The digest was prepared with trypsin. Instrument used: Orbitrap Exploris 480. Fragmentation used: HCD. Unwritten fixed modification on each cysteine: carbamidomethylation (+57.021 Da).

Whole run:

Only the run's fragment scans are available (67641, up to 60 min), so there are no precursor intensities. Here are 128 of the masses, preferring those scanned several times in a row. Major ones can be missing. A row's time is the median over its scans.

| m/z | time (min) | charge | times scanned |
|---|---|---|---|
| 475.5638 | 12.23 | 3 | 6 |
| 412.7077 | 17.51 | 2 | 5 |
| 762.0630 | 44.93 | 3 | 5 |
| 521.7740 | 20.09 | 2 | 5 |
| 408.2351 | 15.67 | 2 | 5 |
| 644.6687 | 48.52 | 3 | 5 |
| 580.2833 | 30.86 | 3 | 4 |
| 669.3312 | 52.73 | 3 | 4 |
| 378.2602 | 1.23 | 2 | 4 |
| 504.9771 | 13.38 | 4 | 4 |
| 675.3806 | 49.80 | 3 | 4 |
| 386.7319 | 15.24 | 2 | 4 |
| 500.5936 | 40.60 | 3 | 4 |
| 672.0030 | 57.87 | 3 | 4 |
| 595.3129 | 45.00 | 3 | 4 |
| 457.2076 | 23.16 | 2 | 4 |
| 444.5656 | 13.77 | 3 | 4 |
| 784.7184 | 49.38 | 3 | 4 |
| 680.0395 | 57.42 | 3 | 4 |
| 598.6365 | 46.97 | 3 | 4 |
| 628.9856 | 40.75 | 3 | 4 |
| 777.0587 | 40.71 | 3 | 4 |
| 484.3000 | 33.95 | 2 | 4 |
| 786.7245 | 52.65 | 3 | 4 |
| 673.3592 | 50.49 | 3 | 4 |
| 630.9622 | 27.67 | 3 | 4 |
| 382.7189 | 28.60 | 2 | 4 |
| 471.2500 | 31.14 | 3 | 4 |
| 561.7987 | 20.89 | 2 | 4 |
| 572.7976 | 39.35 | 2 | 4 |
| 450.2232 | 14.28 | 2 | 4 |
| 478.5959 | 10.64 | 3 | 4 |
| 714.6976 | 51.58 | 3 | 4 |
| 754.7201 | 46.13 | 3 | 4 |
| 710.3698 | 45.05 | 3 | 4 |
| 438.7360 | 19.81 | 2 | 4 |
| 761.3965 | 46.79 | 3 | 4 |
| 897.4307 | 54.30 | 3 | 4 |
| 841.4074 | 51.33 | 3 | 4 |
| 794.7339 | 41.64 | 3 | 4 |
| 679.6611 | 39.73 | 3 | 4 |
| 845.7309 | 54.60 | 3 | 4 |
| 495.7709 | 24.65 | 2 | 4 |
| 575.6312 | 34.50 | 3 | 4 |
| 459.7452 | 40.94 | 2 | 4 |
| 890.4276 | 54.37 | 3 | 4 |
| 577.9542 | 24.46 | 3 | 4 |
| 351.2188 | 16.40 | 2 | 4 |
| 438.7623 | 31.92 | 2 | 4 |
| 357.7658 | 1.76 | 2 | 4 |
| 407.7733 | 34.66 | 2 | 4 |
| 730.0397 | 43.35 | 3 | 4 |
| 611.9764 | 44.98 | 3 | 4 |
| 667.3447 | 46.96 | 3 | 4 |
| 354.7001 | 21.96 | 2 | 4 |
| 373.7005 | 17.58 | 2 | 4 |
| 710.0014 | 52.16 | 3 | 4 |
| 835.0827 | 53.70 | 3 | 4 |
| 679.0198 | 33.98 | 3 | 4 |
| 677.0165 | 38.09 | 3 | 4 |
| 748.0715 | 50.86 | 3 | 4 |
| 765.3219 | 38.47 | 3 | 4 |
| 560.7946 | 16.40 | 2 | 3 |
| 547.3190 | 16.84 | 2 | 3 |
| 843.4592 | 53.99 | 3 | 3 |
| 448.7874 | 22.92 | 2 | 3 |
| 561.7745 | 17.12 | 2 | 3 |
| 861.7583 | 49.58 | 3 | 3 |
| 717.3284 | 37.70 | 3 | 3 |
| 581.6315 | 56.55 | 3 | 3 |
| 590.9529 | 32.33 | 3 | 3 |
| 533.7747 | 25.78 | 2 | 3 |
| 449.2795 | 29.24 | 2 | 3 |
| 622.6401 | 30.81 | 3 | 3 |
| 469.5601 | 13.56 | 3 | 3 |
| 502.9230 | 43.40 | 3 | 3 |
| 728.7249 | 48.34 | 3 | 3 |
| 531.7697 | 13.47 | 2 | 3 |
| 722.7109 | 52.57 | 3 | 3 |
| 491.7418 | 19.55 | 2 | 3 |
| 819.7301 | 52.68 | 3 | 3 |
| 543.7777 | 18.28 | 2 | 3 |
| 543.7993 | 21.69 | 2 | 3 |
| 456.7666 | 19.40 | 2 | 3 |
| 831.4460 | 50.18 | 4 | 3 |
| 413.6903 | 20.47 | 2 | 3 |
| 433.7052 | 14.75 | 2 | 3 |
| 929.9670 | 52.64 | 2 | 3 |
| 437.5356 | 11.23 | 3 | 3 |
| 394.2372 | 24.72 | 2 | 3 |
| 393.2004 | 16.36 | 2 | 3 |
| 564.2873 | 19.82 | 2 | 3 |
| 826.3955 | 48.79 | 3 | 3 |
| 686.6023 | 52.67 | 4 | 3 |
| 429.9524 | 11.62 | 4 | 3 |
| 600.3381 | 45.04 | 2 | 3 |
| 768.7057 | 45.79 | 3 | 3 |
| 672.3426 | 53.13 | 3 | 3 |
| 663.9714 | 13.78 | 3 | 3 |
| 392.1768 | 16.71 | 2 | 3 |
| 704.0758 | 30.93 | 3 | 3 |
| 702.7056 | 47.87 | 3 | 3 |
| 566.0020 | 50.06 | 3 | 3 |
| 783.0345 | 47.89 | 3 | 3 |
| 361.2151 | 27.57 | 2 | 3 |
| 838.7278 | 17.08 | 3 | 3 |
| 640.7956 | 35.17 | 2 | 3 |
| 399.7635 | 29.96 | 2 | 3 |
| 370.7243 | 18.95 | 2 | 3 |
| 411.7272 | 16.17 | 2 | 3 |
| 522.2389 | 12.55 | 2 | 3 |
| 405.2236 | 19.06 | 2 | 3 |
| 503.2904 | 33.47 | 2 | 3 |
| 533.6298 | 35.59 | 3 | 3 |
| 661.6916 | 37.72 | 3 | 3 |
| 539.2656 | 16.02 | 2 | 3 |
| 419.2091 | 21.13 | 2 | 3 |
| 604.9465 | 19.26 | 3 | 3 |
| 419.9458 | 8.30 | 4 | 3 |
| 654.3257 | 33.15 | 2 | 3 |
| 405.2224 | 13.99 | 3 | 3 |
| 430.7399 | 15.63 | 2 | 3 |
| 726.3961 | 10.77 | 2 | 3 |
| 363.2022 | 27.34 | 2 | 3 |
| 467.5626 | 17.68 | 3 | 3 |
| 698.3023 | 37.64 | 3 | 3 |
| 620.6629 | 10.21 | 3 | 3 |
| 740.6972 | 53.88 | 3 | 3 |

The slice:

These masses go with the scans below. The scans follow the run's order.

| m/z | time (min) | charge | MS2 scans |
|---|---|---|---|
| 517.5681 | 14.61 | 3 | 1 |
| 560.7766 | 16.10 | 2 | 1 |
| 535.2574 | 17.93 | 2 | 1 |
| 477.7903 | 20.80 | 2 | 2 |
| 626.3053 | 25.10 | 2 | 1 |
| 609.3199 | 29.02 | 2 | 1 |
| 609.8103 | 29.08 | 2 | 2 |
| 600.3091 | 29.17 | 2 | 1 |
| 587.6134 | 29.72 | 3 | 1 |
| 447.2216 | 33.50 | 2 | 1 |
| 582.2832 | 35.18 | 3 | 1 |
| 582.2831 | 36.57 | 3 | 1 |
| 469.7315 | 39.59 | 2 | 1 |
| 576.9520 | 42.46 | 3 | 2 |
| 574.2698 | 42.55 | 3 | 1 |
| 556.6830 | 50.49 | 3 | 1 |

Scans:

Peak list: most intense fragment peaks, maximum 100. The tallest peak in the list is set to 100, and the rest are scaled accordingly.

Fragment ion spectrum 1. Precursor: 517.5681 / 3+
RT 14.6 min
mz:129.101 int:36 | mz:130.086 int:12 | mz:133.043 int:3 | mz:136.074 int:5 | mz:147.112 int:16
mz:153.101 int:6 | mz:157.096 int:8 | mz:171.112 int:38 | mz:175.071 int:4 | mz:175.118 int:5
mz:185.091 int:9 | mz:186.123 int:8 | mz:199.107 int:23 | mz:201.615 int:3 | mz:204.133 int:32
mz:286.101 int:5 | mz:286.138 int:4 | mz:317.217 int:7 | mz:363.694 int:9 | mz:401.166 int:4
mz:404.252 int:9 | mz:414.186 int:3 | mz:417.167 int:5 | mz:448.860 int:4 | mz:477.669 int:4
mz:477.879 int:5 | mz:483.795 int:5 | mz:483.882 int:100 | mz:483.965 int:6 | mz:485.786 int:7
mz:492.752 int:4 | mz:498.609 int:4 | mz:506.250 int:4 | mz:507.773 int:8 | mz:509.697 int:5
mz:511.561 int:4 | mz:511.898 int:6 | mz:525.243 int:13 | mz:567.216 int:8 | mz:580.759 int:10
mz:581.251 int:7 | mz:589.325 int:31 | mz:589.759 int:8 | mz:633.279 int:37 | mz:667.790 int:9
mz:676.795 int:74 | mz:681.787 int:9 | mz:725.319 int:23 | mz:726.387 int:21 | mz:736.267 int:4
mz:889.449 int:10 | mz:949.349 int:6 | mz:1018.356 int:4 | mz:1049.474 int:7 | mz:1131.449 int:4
Sequence: TPSSECYHGQSLGK, probability 0.99
Fragment annotation:
129.101: y1-H2O+
130.086: y1-NH3+
133.043: immonium C(cam)
136.074: immonium Y
147.112: y1+
157.096: internal PS-CO
171.112: a2+
175.071: internal SS
185.091: internal PS
186.123: y2-H2O+
199.107: b2+
204.133: y2+
286.138: b3+
317.217: y3+
363.694: y7++
401.166: internal PSSE
404.252: y4+
483.882: y13+++
511.561: p-H2O+++
511.898: p-H2O+++ iso1
525.243: y9++
580.759: y10-H2O++
581.251: y10-NH3++
589.325: y6+
589.759: y10++
633.279: y11++
667.790: y12-H2O++
676.795: y12++
725.319: y13++
726.387: y7+
889.449: y8+
1049.474: y9+

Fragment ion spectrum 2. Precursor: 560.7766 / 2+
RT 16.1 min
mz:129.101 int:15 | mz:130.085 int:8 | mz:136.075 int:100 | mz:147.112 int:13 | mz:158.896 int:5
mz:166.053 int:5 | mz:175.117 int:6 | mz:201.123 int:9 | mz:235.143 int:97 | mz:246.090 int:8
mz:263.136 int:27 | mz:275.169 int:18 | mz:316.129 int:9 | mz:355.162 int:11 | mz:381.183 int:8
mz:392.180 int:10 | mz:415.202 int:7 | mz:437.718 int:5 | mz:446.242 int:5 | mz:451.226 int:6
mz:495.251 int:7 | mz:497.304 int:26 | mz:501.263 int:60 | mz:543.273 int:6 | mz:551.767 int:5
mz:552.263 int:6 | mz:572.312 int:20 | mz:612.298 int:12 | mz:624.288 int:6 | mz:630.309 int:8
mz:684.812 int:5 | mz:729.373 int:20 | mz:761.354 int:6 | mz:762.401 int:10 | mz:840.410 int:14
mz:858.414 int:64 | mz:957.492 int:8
Sequence: YVEVEPEQK, probability 0.99
Fragment annotation:
129.101: y1-H2O+
130.085: y1-NH3+
136.075: immonium Y
147.112: y1+
235.143: a2+
263.136: b2+
275.169: y2+
392.180: b3+
501.263: y4+
551.767: p-H2O++
552.263: p-NH3++
612.298: y5-H2O+
630.309: y5+
729.373: y6+
840.410: y7-H2O+
858.414: y7+
957.492: y8+

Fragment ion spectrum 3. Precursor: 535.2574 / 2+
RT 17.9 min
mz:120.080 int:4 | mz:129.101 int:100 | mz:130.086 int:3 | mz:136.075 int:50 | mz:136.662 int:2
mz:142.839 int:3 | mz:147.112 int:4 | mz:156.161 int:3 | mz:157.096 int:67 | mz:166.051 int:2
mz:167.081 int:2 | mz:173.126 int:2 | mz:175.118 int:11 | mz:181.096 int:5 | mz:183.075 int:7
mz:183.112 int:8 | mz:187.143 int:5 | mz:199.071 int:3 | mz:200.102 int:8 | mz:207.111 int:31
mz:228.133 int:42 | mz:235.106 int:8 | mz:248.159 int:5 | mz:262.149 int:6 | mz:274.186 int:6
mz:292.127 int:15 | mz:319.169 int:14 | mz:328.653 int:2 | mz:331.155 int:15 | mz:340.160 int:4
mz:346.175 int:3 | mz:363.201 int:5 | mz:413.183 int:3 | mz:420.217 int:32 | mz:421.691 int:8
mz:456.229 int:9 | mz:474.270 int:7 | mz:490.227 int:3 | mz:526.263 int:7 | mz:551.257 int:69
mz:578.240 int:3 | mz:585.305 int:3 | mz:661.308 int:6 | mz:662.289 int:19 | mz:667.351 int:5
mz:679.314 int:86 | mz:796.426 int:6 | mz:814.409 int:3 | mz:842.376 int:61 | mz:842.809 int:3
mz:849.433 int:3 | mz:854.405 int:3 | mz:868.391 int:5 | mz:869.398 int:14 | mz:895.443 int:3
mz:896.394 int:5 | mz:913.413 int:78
Sequence: GVAYQMTGSR, probability 0.99
Fragment annotation:
129.101: a2+
136.075: immonium Y
157.096: b2+
175.118: y1+
207.111: internal AY-CO
228.133: b3+
235.106: internal AY
262.149: y2+
292.127: internal YQ
319.169: y3+
331.155: y6-H2O++
340.160: y6++
413.183: y7-NH3++
420.217: y4+
421.691: y7++
551.257: y5+
661.308: y6-H2O+
662.289: y6-NH3+
679.314: y6+
842.376: y7+
896.394: y8-NH3+
913.413: y8+

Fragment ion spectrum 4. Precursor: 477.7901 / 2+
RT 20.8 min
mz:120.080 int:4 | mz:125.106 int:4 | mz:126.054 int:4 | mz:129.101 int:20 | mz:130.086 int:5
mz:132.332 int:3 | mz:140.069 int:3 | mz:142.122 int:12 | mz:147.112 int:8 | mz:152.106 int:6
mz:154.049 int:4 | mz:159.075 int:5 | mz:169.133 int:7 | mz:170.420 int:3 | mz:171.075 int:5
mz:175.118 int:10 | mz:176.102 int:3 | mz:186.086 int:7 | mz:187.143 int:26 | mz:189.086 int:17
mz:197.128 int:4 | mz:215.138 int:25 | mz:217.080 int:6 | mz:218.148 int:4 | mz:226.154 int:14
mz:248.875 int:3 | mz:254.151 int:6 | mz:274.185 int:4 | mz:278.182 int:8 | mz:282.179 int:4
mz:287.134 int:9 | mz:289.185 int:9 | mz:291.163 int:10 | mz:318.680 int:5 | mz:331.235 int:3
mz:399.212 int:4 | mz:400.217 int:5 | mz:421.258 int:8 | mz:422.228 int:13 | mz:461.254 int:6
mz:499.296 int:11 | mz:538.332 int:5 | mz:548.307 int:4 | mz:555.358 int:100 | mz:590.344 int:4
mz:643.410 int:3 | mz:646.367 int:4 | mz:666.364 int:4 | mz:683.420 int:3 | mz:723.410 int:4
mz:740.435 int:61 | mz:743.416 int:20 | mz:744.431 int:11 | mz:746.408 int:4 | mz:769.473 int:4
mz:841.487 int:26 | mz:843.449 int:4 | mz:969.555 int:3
Sequence: LTGQPALVR, probability 0.99
Fragment annotation:
159.075: internal TG
175.118: y1+
186.086: internal GQ
187.143: a2+
197.128: b2-H2O+
215.138: b2+
254.151: b3-H2O+
274.185: y2+
278.182: y5++
282.179: internal PAL
287.134: internal TGQ
400.217: b4+
538.332: y5-NH3+
555.358: y5+
683.420: y6+
723.410: y7-NH3+
740.435: y7+
841.487: y8+

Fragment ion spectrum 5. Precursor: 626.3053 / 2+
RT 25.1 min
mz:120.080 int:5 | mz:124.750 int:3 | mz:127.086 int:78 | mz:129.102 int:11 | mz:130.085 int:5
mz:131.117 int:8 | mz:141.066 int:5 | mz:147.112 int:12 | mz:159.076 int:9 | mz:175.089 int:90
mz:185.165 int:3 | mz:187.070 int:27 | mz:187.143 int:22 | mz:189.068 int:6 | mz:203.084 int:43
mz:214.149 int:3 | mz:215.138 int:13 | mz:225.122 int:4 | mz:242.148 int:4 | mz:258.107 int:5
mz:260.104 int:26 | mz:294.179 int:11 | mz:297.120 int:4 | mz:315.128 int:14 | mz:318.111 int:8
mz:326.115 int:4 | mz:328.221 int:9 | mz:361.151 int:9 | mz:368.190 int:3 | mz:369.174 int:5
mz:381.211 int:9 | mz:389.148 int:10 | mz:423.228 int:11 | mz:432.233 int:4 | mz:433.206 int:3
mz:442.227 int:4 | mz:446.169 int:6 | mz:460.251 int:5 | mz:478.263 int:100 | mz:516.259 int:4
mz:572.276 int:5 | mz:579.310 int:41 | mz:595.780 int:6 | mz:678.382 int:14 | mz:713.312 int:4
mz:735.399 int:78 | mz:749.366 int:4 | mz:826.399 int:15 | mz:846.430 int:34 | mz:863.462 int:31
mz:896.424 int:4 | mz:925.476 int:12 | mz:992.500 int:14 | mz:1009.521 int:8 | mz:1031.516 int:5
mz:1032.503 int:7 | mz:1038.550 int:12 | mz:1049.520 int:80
Sequence: AMGEQGVTPSFK, probability 0.99
Fragment annotation:
120.080: immonium F
129.102: y1-H2O+
130.085: y1-NH3+
147.112: y1+
159.076: internal GE-CO
175.089: a2+
187.070: internal GE
189.068: internal MG
203.084: b2+
258.107: internal EQ
260.104: b3+
294.179: y2+
297.120: internal GEQ-H2O
315.128: internal GEQ
318.111: internal MGE
361.151: a4+
381.211: y3+
389.148: b4+
423.228: y8-H2O++
432.233: y8++
433.206: internal TPSF
446.169: internal MGEQ
460.251: y4-H2O+
478.263: y4+
516.259: y10-H2O++
579.310: y5+
678.382: y6+
735.399: y7+
846.430: y8-NH3+
863.462: y8+
992.500: y9+
1031.516: y10-H2O+
1032.503: y10-NH3+
1049.520: y10+

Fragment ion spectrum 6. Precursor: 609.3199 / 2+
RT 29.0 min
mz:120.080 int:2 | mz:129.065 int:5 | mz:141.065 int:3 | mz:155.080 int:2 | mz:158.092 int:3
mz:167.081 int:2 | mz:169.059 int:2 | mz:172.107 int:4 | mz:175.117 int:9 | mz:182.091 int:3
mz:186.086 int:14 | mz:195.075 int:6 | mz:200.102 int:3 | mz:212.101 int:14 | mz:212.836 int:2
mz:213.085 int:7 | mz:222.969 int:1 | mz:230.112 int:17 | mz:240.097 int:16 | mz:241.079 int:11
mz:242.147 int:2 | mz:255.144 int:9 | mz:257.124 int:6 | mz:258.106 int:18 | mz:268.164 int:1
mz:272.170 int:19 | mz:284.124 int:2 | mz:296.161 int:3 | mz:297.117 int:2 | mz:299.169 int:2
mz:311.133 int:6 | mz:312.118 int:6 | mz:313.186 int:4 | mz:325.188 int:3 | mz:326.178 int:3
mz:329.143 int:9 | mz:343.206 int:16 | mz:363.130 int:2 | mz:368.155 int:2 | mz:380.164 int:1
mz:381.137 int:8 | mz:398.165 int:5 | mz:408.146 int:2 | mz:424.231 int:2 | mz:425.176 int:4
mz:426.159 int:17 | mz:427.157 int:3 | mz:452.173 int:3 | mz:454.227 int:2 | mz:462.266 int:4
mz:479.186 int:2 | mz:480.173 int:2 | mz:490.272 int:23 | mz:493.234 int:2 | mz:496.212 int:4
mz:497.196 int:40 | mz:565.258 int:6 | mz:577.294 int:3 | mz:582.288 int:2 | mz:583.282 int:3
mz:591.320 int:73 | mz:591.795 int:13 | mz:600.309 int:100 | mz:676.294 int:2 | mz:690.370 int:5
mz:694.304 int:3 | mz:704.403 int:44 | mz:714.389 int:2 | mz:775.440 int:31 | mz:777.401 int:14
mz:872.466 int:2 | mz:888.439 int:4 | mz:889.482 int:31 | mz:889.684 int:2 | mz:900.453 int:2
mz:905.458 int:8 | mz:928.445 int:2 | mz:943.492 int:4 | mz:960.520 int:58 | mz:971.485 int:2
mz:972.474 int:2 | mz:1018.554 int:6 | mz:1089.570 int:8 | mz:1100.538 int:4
Sequence: QEANALTFAPR, probability 0.99
Fragment annotation:
120.080: immonium F
158.092: y1-NH3+
175.117: y1+
186.086: internal AN
230.112: a2+
240.097: b2-H2O+
241.079: b2-NH3+
255.144: y2-NH3+
257.124: internal ANA
258.106: b2+
272.170: y2+
296.161: y5++
299.169: internal NAL
311.133: b3-H2O+
312.118: b3-NH3+
326.178: y3-NH3+
329.143: b3+
343.206: y3+
425.176: b4-H2O+
426.159: b4-NH3+
490.272: y4+
496.212: b5-H2O+
497.196: b5-NH3+
591.320: y5+
600.309: p-H2O++
704.403: y6+
775.440: y7+
889.482: y8+
928.445: b9-H2O+
943.492: y9-NH3+
960.520: y9+

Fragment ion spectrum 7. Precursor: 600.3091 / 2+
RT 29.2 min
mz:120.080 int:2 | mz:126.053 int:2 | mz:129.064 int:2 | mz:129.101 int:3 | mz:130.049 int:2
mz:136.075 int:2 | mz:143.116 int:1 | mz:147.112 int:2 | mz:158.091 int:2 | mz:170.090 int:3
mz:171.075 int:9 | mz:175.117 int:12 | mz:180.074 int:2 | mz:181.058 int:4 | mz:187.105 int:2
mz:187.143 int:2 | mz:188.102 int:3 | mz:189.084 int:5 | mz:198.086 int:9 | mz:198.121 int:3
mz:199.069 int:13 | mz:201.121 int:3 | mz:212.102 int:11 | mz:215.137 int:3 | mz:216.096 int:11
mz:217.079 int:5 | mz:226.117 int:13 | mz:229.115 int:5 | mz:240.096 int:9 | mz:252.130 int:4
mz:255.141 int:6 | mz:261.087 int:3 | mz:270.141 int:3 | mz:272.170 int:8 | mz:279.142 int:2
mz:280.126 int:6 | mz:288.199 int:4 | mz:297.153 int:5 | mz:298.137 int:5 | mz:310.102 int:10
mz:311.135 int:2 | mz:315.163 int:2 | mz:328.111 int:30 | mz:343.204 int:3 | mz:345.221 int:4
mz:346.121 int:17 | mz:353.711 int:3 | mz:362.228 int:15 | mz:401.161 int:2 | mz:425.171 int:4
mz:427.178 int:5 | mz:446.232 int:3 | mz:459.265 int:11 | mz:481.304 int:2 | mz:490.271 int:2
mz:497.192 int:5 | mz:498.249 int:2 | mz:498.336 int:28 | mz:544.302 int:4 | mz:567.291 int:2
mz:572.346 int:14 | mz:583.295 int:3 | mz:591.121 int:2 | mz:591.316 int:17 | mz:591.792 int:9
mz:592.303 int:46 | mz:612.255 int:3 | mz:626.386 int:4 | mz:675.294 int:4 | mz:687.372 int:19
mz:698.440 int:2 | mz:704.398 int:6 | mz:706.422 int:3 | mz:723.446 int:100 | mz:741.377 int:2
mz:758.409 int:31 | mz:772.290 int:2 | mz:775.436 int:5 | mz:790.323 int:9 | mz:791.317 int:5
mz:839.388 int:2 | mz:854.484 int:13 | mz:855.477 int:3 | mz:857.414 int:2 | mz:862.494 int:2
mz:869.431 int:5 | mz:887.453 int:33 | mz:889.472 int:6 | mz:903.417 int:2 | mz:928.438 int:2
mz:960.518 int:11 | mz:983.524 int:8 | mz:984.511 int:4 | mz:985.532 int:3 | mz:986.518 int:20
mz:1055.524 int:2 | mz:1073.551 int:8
Relative to scan 6, this peptide measures about 18.02 Da lighter. The peaks in common include that scan's y2+, y3+, y4+, y5+, y6+, y7+, y8+ and y9+.
Sequence: QE(-h2o)ANALTFAPR, probability 0.90
Fragment annotation:
120.080: immonium F
158.091: y1-NH3+
175.117: y1+
212.102: a2+
240.096: b2+
255.141: y2-NH3+
272.170: y2+
311.135: b3+
343.204: y3+
425.171: b4+
490.271: y4+
591.316: y5+
591.792: p-NH3++
687.372: y6-NH3+
704.398: y6+
758.409: y7-NH3+
775.436: y7+
839.388: b8-H2O+
857.414: b8+
889.472: y8+
928.438: b9+
960.518: y9+

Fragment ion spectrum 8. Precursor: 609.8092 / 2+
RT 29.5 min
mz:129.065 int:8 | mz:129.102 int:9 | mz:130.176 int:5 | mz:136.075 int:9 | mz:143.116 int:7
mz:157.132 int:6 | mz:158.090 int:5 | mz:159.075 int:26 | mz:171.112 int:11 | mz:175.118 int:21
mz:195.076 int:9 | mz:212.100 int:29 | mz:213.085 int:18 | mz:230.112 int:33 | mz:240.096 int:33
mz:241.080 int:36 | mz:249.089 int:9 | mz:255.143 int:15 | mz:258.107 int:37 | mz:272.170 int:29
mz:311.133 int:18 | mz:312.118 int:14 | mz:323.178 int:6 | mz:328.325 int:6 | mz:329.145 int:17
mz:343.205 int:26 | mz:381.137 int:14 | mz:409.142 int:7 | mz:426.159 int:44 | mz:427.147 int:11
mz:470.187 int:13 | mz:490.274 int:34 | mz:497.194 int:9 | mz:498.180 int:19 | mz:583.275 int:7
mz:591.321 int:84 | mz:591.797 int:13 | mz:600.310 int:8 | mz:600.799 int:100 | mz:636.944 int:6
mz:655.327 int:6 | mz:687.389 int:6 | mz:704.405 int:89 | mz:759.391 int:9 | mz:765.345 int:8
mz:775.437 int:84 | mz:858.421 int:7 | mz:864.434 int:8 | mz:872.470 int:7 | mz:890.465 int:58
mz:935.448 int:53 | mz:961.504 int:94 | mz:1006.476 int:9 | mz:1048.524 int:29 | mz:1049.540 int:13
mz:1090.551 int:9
Compared with scan 6, this peptide measures about 0.98 Da heavier. Recurring here: that scan's b3+, y1+, y2+, y3+, y4+, y5+, y6+ and y7+. Shifted by that mass: scan 6's y8+ to 890.465, y9+ to 961.504.
Sequence: QEAN(deam)ALTFAPR, probability 0.99
Fragment annotation:
158.090: y1-NH3+
175.118: y1+
230.112: a2+
240.096: b2-H2O+
241.080: b2-NH3+
255.143: y2-NH3+
258.107: b2+
272.170: y2+
311.133: b3-H2O+
312.118: b3-NH3+
329.145: b3+
343.205: y3+
426.159: b4-H2O+
427.147: b4-NH3+
490.274: y4+
497.194: b5-H2O+
498.180: b5-NH3+
591.321: y5+
600.799: p-H2O++
704.405: y6+
775.437: y7+
890.465: y8+
961.504: y9+
1090.551: y10+

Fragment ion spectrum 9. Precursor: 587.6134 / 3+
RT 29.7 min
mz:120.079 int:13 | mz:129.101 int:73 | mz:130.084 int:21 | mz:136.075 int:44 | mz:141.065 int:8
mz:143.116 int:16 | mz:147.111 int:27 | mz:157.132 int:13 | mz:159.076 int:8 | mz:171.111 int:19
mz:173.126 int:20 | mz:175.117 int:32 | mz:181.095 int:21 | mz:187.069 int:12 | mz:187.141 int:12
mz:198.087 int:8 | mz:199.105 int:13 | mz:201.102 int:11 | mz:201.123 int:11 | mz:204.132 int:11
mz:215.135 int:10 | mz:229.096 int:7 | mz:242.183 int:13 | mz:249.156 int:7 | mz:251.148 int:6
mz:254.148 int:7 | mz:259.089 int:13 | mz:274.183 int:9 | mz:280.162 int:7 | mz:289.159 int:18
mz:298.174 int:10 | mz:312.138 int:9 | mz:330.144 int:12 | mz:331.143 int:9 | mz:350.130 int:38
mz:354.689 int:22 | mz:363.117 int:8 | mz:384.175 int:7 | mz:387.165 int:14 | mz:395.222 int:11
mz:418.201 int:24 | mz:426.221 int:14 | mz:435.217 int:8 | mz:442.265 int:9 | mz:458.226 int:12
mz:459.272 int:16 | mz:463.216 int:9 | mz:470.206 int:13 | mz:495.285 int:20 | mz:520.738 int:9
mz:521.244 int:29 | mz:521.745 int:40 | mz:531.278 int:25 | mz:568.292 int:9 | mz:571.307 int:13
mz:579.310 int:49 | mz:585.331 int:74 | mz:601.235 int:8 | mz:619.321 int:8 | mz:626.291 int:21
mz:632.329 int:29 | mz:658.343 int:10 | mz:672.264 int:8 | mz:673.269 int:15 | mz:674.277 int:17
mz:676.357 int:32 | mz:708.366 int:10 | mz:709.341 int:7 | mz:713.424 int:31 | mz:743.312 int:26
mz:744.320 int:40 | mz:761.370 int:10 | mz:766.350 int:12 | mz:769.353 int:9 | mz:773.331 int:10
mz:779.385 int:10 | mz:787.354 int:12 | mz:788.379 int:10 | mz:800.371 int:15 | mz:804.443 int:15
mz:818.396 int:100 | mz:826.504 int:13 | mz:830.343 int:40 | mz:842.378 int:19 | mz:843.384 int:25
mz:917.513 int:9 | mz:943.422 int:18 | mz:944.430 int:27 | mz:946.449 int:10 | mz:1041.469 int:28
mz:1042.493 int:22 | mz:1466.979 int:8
Sequence: HLIM(ox)DM(ox)GIGETLEGGR, probability 0.99
Fragment annotation:
175.117: y1+
251.148: b2+
289.159: y3+
387.165: b6++
418.201: y4+
463.216: b8-H2O++
531.278: y5+
626.291: b5+
632.329: y6+
761.370: y7+
766.350: b7-CH4SO+
773.331: b6+
800.371: y8-H2O+
818.396: y8+
830.343: b7+
943.422: b8+

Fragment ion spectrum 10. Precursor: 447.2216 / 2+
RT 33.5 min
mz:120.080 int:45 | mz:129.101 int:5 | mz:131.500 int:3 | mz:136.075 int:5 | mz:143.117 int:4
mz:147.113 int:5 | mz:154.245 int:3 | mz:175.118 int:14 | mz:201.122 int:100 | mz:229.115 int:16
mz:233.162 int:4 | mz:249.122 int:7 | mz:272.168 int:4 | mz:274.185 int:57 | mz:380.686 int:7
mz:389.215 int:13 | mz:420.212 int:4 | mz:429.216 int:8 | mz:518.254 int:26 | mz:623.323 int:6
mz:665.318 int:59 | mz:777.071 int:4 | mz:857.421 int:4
Sequence: DLFEDVR, probability 0.90
Fragment annotation:
120.080: immonium F
175.118: y1+
201.122: a2+
229.115: b2+
274.185: y2+
389.215: y3+
518.254: y4+
665.318: y5+

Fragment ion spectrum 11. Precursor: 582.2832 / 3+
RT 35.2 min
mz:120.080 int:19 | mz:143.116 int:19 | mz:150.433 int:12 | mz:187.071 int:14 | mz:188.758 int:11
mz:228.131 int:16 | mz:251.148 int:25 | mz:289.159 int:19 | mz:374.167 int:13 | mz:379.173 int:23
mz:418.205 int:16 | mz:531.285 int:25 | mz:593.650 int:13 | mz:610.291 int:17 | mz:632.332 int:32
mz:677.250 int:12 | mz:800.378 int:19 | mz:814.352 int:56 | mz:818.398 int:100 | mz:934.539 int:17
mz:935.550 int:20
Compared with scan 9, this peptide measures about 15.99 Da lighter. Recurring here: that scan's b2+, y3+, y4+, y5+, y6+ and y8+. Shifted by that mass, divided by the ion's charge: that scan's b5+ to 610.291, b6++ to 379.173, b7+ to 814.352.
Sequence: HLIMDM(ox)GIGETLEGGR, probability 0.80 / HLIM(ox)DMGIGETLEGGR, probability 0.20
The peaks do not settle the modification site.
Fragment annotation (top candidate):
187.071: internal GE
228.131: internal GIG
251.148: b2+
289.159: y3+
379.173: b6++
418.205: y4+
531.285: y5+
610.291: b5+
632.332: y6+
800.378: y8-H2O+
814.352: b7+
818.398: y8+

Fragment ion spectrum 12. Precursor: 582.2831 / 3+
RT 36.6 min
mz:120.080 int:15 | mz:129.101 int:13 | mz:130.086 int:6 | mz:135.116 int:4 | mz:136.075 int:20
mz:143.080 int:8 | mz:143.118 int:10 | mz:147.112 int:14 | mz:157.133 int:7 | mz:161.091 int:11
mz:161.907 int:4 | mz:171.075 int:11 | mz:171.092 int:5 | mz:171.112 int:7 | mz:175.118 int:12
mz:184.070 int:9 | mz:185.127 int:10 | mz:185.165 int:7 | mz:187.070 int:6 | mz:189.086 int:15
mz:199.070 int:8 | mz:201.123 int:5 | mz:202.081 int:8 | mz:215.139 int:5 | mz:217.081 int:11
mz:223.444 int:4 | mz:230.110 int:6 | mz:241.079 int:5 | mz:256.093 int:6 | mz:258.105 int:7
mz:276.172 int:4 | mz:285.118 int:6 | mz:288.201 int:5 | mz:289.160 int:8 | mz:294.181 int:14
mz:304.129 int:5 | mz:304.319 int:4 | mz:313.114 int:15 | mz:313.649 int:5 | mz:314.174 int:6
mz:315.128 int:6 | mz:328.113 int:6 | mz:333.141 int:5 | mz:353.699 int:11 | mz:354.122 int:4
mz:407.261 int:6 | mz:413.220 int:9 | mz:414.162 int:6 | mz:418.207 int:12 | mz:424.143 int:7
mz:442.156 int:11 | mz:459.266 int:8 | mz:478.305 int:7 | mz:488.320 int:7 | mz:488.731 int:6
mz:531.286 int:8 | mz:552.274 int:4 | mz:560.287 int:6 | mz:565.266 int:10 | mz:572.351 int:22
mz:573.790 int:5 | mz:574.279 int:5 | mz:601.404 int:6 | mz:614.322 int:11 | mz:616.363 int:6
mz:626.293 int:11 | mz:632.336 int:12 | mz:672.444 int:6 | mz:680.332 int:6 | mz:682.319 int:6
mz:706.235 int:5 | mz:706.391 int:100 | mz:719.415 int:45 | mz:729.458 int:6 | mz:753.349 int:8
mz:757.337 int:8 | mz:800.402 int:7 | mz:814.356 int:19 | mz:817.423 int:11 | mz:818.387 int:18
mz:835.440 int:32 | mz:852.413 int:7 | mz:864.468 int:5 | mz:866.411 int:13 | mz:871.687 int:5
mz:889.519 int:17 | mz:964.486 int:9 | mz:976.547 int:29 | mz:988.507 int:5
Compared with scan 9, this peptide measures about 15.99 Da lighter. The peaks in common include that scan's b5+, y1+, y3+, y4+, y5+, y6+ and y8+. Shifted by that mass: scan 9's b6+ to 757.337, b7+ to 814.356.
Sequence: HLIM(ox)DMGIGETLEGGR, probability 0.95
Fragment annotation:
175.118: y1+
289.160: y3+
313.649: b5++
418.207: y4+
531.286: y5+
560.287: y11++
614.322: y6-H2O+
626.293: b5+
632.336: y6+
757.337: b6+
800.402: y8-H2O+
814.356: b7+
818.387: y8+
988.507: y10+

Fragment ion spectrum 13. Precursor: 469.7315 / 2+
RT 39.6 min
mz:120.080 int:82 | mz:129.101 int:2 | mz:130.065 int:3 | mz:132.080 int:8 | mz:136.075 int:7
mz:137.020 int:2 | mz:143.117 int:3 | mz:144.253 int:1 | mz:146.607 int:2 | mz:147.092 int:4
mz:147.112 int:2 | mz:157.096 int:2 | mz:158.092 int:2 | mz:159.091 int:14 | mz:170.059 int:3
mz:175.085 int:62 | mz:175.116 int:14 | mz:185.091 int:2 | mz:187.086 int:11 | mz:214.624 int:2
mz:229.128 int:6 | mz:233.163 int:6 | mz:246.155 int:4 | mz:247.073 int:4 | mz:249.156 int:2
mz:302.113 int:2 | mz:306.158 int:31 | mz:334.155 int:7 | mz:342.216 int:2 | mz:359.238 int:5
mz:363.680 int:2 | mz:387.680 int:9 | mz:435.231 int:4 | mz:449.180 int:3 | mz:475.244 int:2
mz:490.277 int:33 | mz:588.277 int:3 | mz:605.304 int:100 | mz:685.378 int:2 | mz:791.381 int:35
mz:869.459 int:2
Sequence: FWDMIAR, probability 0.99
Fragment annotation:
120.080: immonium F
158.092: y1-NH3+
159.091: immonium W
175.116: y1+
229.128: y2-NH3+
246.155: y2+
247.073: internal DM
302.113: internal WD
306.158: a2+
334.155: b2+
342.216: y3-NH3+
359.238: y3+
387.680: y6-NH3++
449.180: b3+
490.277: y4+
588.277: y5-NH3+
605.304: y5+
791.381: y6+

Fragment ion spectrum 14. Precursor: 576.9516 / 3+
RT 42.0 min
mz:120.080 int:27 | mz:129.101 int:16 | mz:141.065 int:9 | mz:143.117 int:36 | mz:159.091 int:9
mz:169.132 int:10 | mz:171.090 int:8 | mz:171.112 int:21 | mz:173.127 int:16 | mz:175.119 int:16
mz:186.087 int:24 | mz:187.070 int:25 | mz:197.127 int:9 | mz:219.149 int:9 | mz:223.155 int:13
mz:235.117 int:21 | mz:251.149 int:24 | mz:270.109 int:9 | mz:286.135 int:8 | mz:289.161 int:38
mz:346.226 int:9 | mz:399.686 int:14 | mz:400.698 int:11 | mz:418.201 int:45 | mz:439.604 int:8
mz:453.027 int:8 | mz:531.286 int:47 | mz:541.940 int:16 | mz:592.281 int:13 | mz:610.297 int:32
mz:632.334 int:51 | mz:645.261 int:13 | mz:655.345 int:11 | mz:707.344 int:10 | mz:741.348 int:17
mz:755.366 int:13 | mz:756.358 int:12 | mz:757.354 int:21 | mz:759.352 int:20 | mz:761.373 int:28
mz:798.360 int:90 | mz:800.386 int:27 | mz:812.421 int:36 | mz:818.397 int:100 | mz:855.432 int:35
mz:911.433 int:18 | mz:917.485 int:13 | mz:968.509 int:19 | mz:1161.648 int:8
Compared with scan 12, this peptide measures about 15.99 Da lighter. The peaks in common include that scan's y1+, y3+, y4+, y5+, y6+ and y8+. Moved by the same mass: that scan's b5+ to 610.297, b6+ to 741.348, b7+ to 798.360.
Sequence: HLIMDMGIGETLEGGR, probability 0.99
Fragment annotation:
143.117: internal GI-CO
171.112: internal GI
175.119: y1+
187.070: internal GE
223.155: a2+
251.149: b2+
289.161: y3+
346.226: b3-H2O+
399.686: b7++
400.698: y8-H2O++
418.201: y4+
531.286: y5+
592.281: b5-H2O+
610.297: b5+
632.334: y6+
741.348: b6+
761.373: y7+
798.360: b7+
800.386: y8-H2O+
818.397: y8+
911.433: b8+

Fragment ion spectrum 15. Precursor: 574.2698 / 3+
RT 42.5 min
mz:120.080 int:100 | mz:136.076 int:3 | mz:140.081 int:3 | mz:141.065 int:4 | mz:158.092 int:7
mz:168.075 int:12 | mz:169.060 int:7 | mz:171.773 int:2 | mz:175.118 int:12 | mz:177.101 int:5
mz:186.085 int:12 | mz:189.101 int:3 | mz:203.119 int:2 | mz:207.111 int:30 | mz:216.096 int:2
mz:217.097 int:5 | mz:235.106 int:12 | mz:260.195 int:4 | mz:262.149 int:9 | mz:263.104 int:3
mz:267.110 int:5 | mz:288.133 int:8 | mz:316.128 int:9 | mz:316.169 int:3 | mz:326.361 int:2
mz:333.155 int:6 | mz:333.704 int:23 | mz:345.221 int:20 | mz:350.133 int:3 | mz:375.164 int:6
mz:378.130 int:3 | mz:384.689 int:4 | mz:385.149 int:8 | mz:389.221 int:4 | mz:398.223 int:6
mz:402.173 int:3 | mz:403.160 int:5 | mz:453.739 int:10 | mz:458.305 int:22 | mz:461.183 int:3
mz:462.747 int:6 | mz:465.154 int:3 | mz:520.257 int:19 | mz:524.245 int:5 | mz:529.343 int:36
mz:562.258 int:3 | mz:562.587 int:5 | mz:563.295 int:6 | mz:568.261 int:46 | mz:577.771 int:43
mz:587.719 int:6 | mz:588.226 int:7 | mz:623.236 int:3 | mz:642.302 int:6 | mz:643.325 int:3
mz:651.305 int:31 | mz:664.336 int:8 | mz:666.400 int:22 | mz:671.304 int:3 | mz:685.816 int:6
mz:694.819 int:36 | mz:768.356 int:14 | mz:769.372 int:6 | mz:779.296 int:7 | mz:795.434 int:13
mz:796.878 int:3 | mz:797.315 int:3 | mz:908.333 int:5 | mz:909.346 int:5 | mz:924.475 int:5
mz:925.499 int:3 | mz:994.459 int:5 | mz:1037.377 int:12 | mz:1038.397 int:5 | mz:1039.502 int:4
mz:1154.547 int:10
Sequence: QGFSFDDEEHALGLR, probability 0.99
Fragment annotation:
120.080: immonium F
158.092: a2+
168.075: b2-H2O+
169.060: b2-NH3+
175.118: y1+
186.085: b2+
207.111: internal FS-CO
217.097: internal FS-H2O
235.106: internal FS
267.110: internal EH
316.128: b3-NH3+
333.155: b3+
333.704: y6++
345.221: y3+
350.133: internal SFD
378.130: internal FDD
389.221: y7-H2O++
398.223: y7++
402.173: b4-H2O+
403.160: b4-NH3+
453.739: y8-H2O++
458.305: y4+
462.747: y8++
520.257: y9++
529.343: y5+
568.261: p-H2O+++
577.771: y10++
587.719: b10-H2O++
588.226: b10-H2O++ iso1
623.236: b11-H2O++
642.302: y11-H2O++
651.305: y11++
666.400: y6+
685.816: y12-H2O++
694.819: y12++
768.356: y13++
779.296: b7-H2O+
795.434: y7+
796.878: y14++
797.315: b7+
908.333: b8-H2O+
924.475: y8+
1037.377: b9-H2O+
1039.502: y9+
1154.547: y10+

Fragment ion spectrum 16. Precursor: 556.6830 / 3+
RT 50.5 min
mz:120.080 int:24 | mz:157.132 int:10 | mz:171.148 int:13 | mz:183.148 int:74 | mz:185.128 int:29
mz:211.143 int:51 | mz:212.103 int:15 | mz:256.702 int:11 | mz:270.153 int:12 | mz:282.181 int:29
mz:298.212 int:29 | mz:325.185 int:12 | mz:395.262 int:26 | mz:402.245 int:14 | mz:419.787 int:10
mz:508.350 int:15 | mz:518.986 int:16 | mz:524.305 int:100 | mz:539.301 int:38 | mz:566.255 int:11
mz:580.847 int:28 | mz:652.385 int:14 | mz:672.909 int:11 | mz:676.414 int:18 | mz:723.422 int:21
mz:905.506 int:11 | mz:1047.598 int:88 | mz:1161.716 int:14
Sequence: LPIAIIPNLAIHLNR, probability 0.99
Fragment annotation:
157.132: internal IA-CO
183.148: a2+
185.128: internal IA
211.143: b2+
212.103: internal PN
270.153: y4++
282.181: internal PIA
298.212: internal IAI
325.185: internal IPN
395.262: b4+
402.245: y3+
508.350: b5+
518.986: y14+++
524.305: y9++
539.301: y4+
580.847: y10++
652.385: y5+
672.909: y12++
723.422: y6+
1047.598: y9+

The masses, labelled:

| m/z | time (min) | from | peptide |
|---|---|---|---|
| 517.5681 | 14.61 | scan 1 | TPSSECYHGQSLGK |
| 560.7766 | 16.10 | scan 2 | YVEVEPEQK |
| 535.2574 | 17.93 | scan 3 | GVAYQMTGSR |
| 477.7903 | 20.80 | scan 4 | LTGQPALVR |
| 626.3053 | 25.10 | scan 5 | AMGEQGVTPSFK |
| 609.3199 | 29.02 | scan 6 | QEANALTFAPR |
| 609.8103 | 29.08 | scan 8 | QEAN(deam)ALTFAPR |
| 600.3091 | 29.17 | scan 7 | QE(-h2o)ANALTFAPR |
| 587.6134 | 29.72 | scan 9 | HLIM(ox)DM(ox)GIGETLEGGR |
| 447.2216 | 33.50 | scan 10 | DLFEDVR |
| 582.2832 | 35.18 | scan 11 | HLIMDM(ox)GIGETLEGGR (site uncertain) |
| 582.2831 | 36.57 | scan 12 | HLIM(ox)DMGIGETLEGGR |
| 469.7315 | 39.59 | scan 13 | FWDMIAR |
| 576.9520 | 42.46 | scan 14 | HLIMDMGIGETLEGGR |
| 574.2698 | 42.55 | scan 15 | QGFSFDDEEHALGLR |
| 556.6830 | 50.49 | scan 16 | LPIAIIPNLAIHLNR |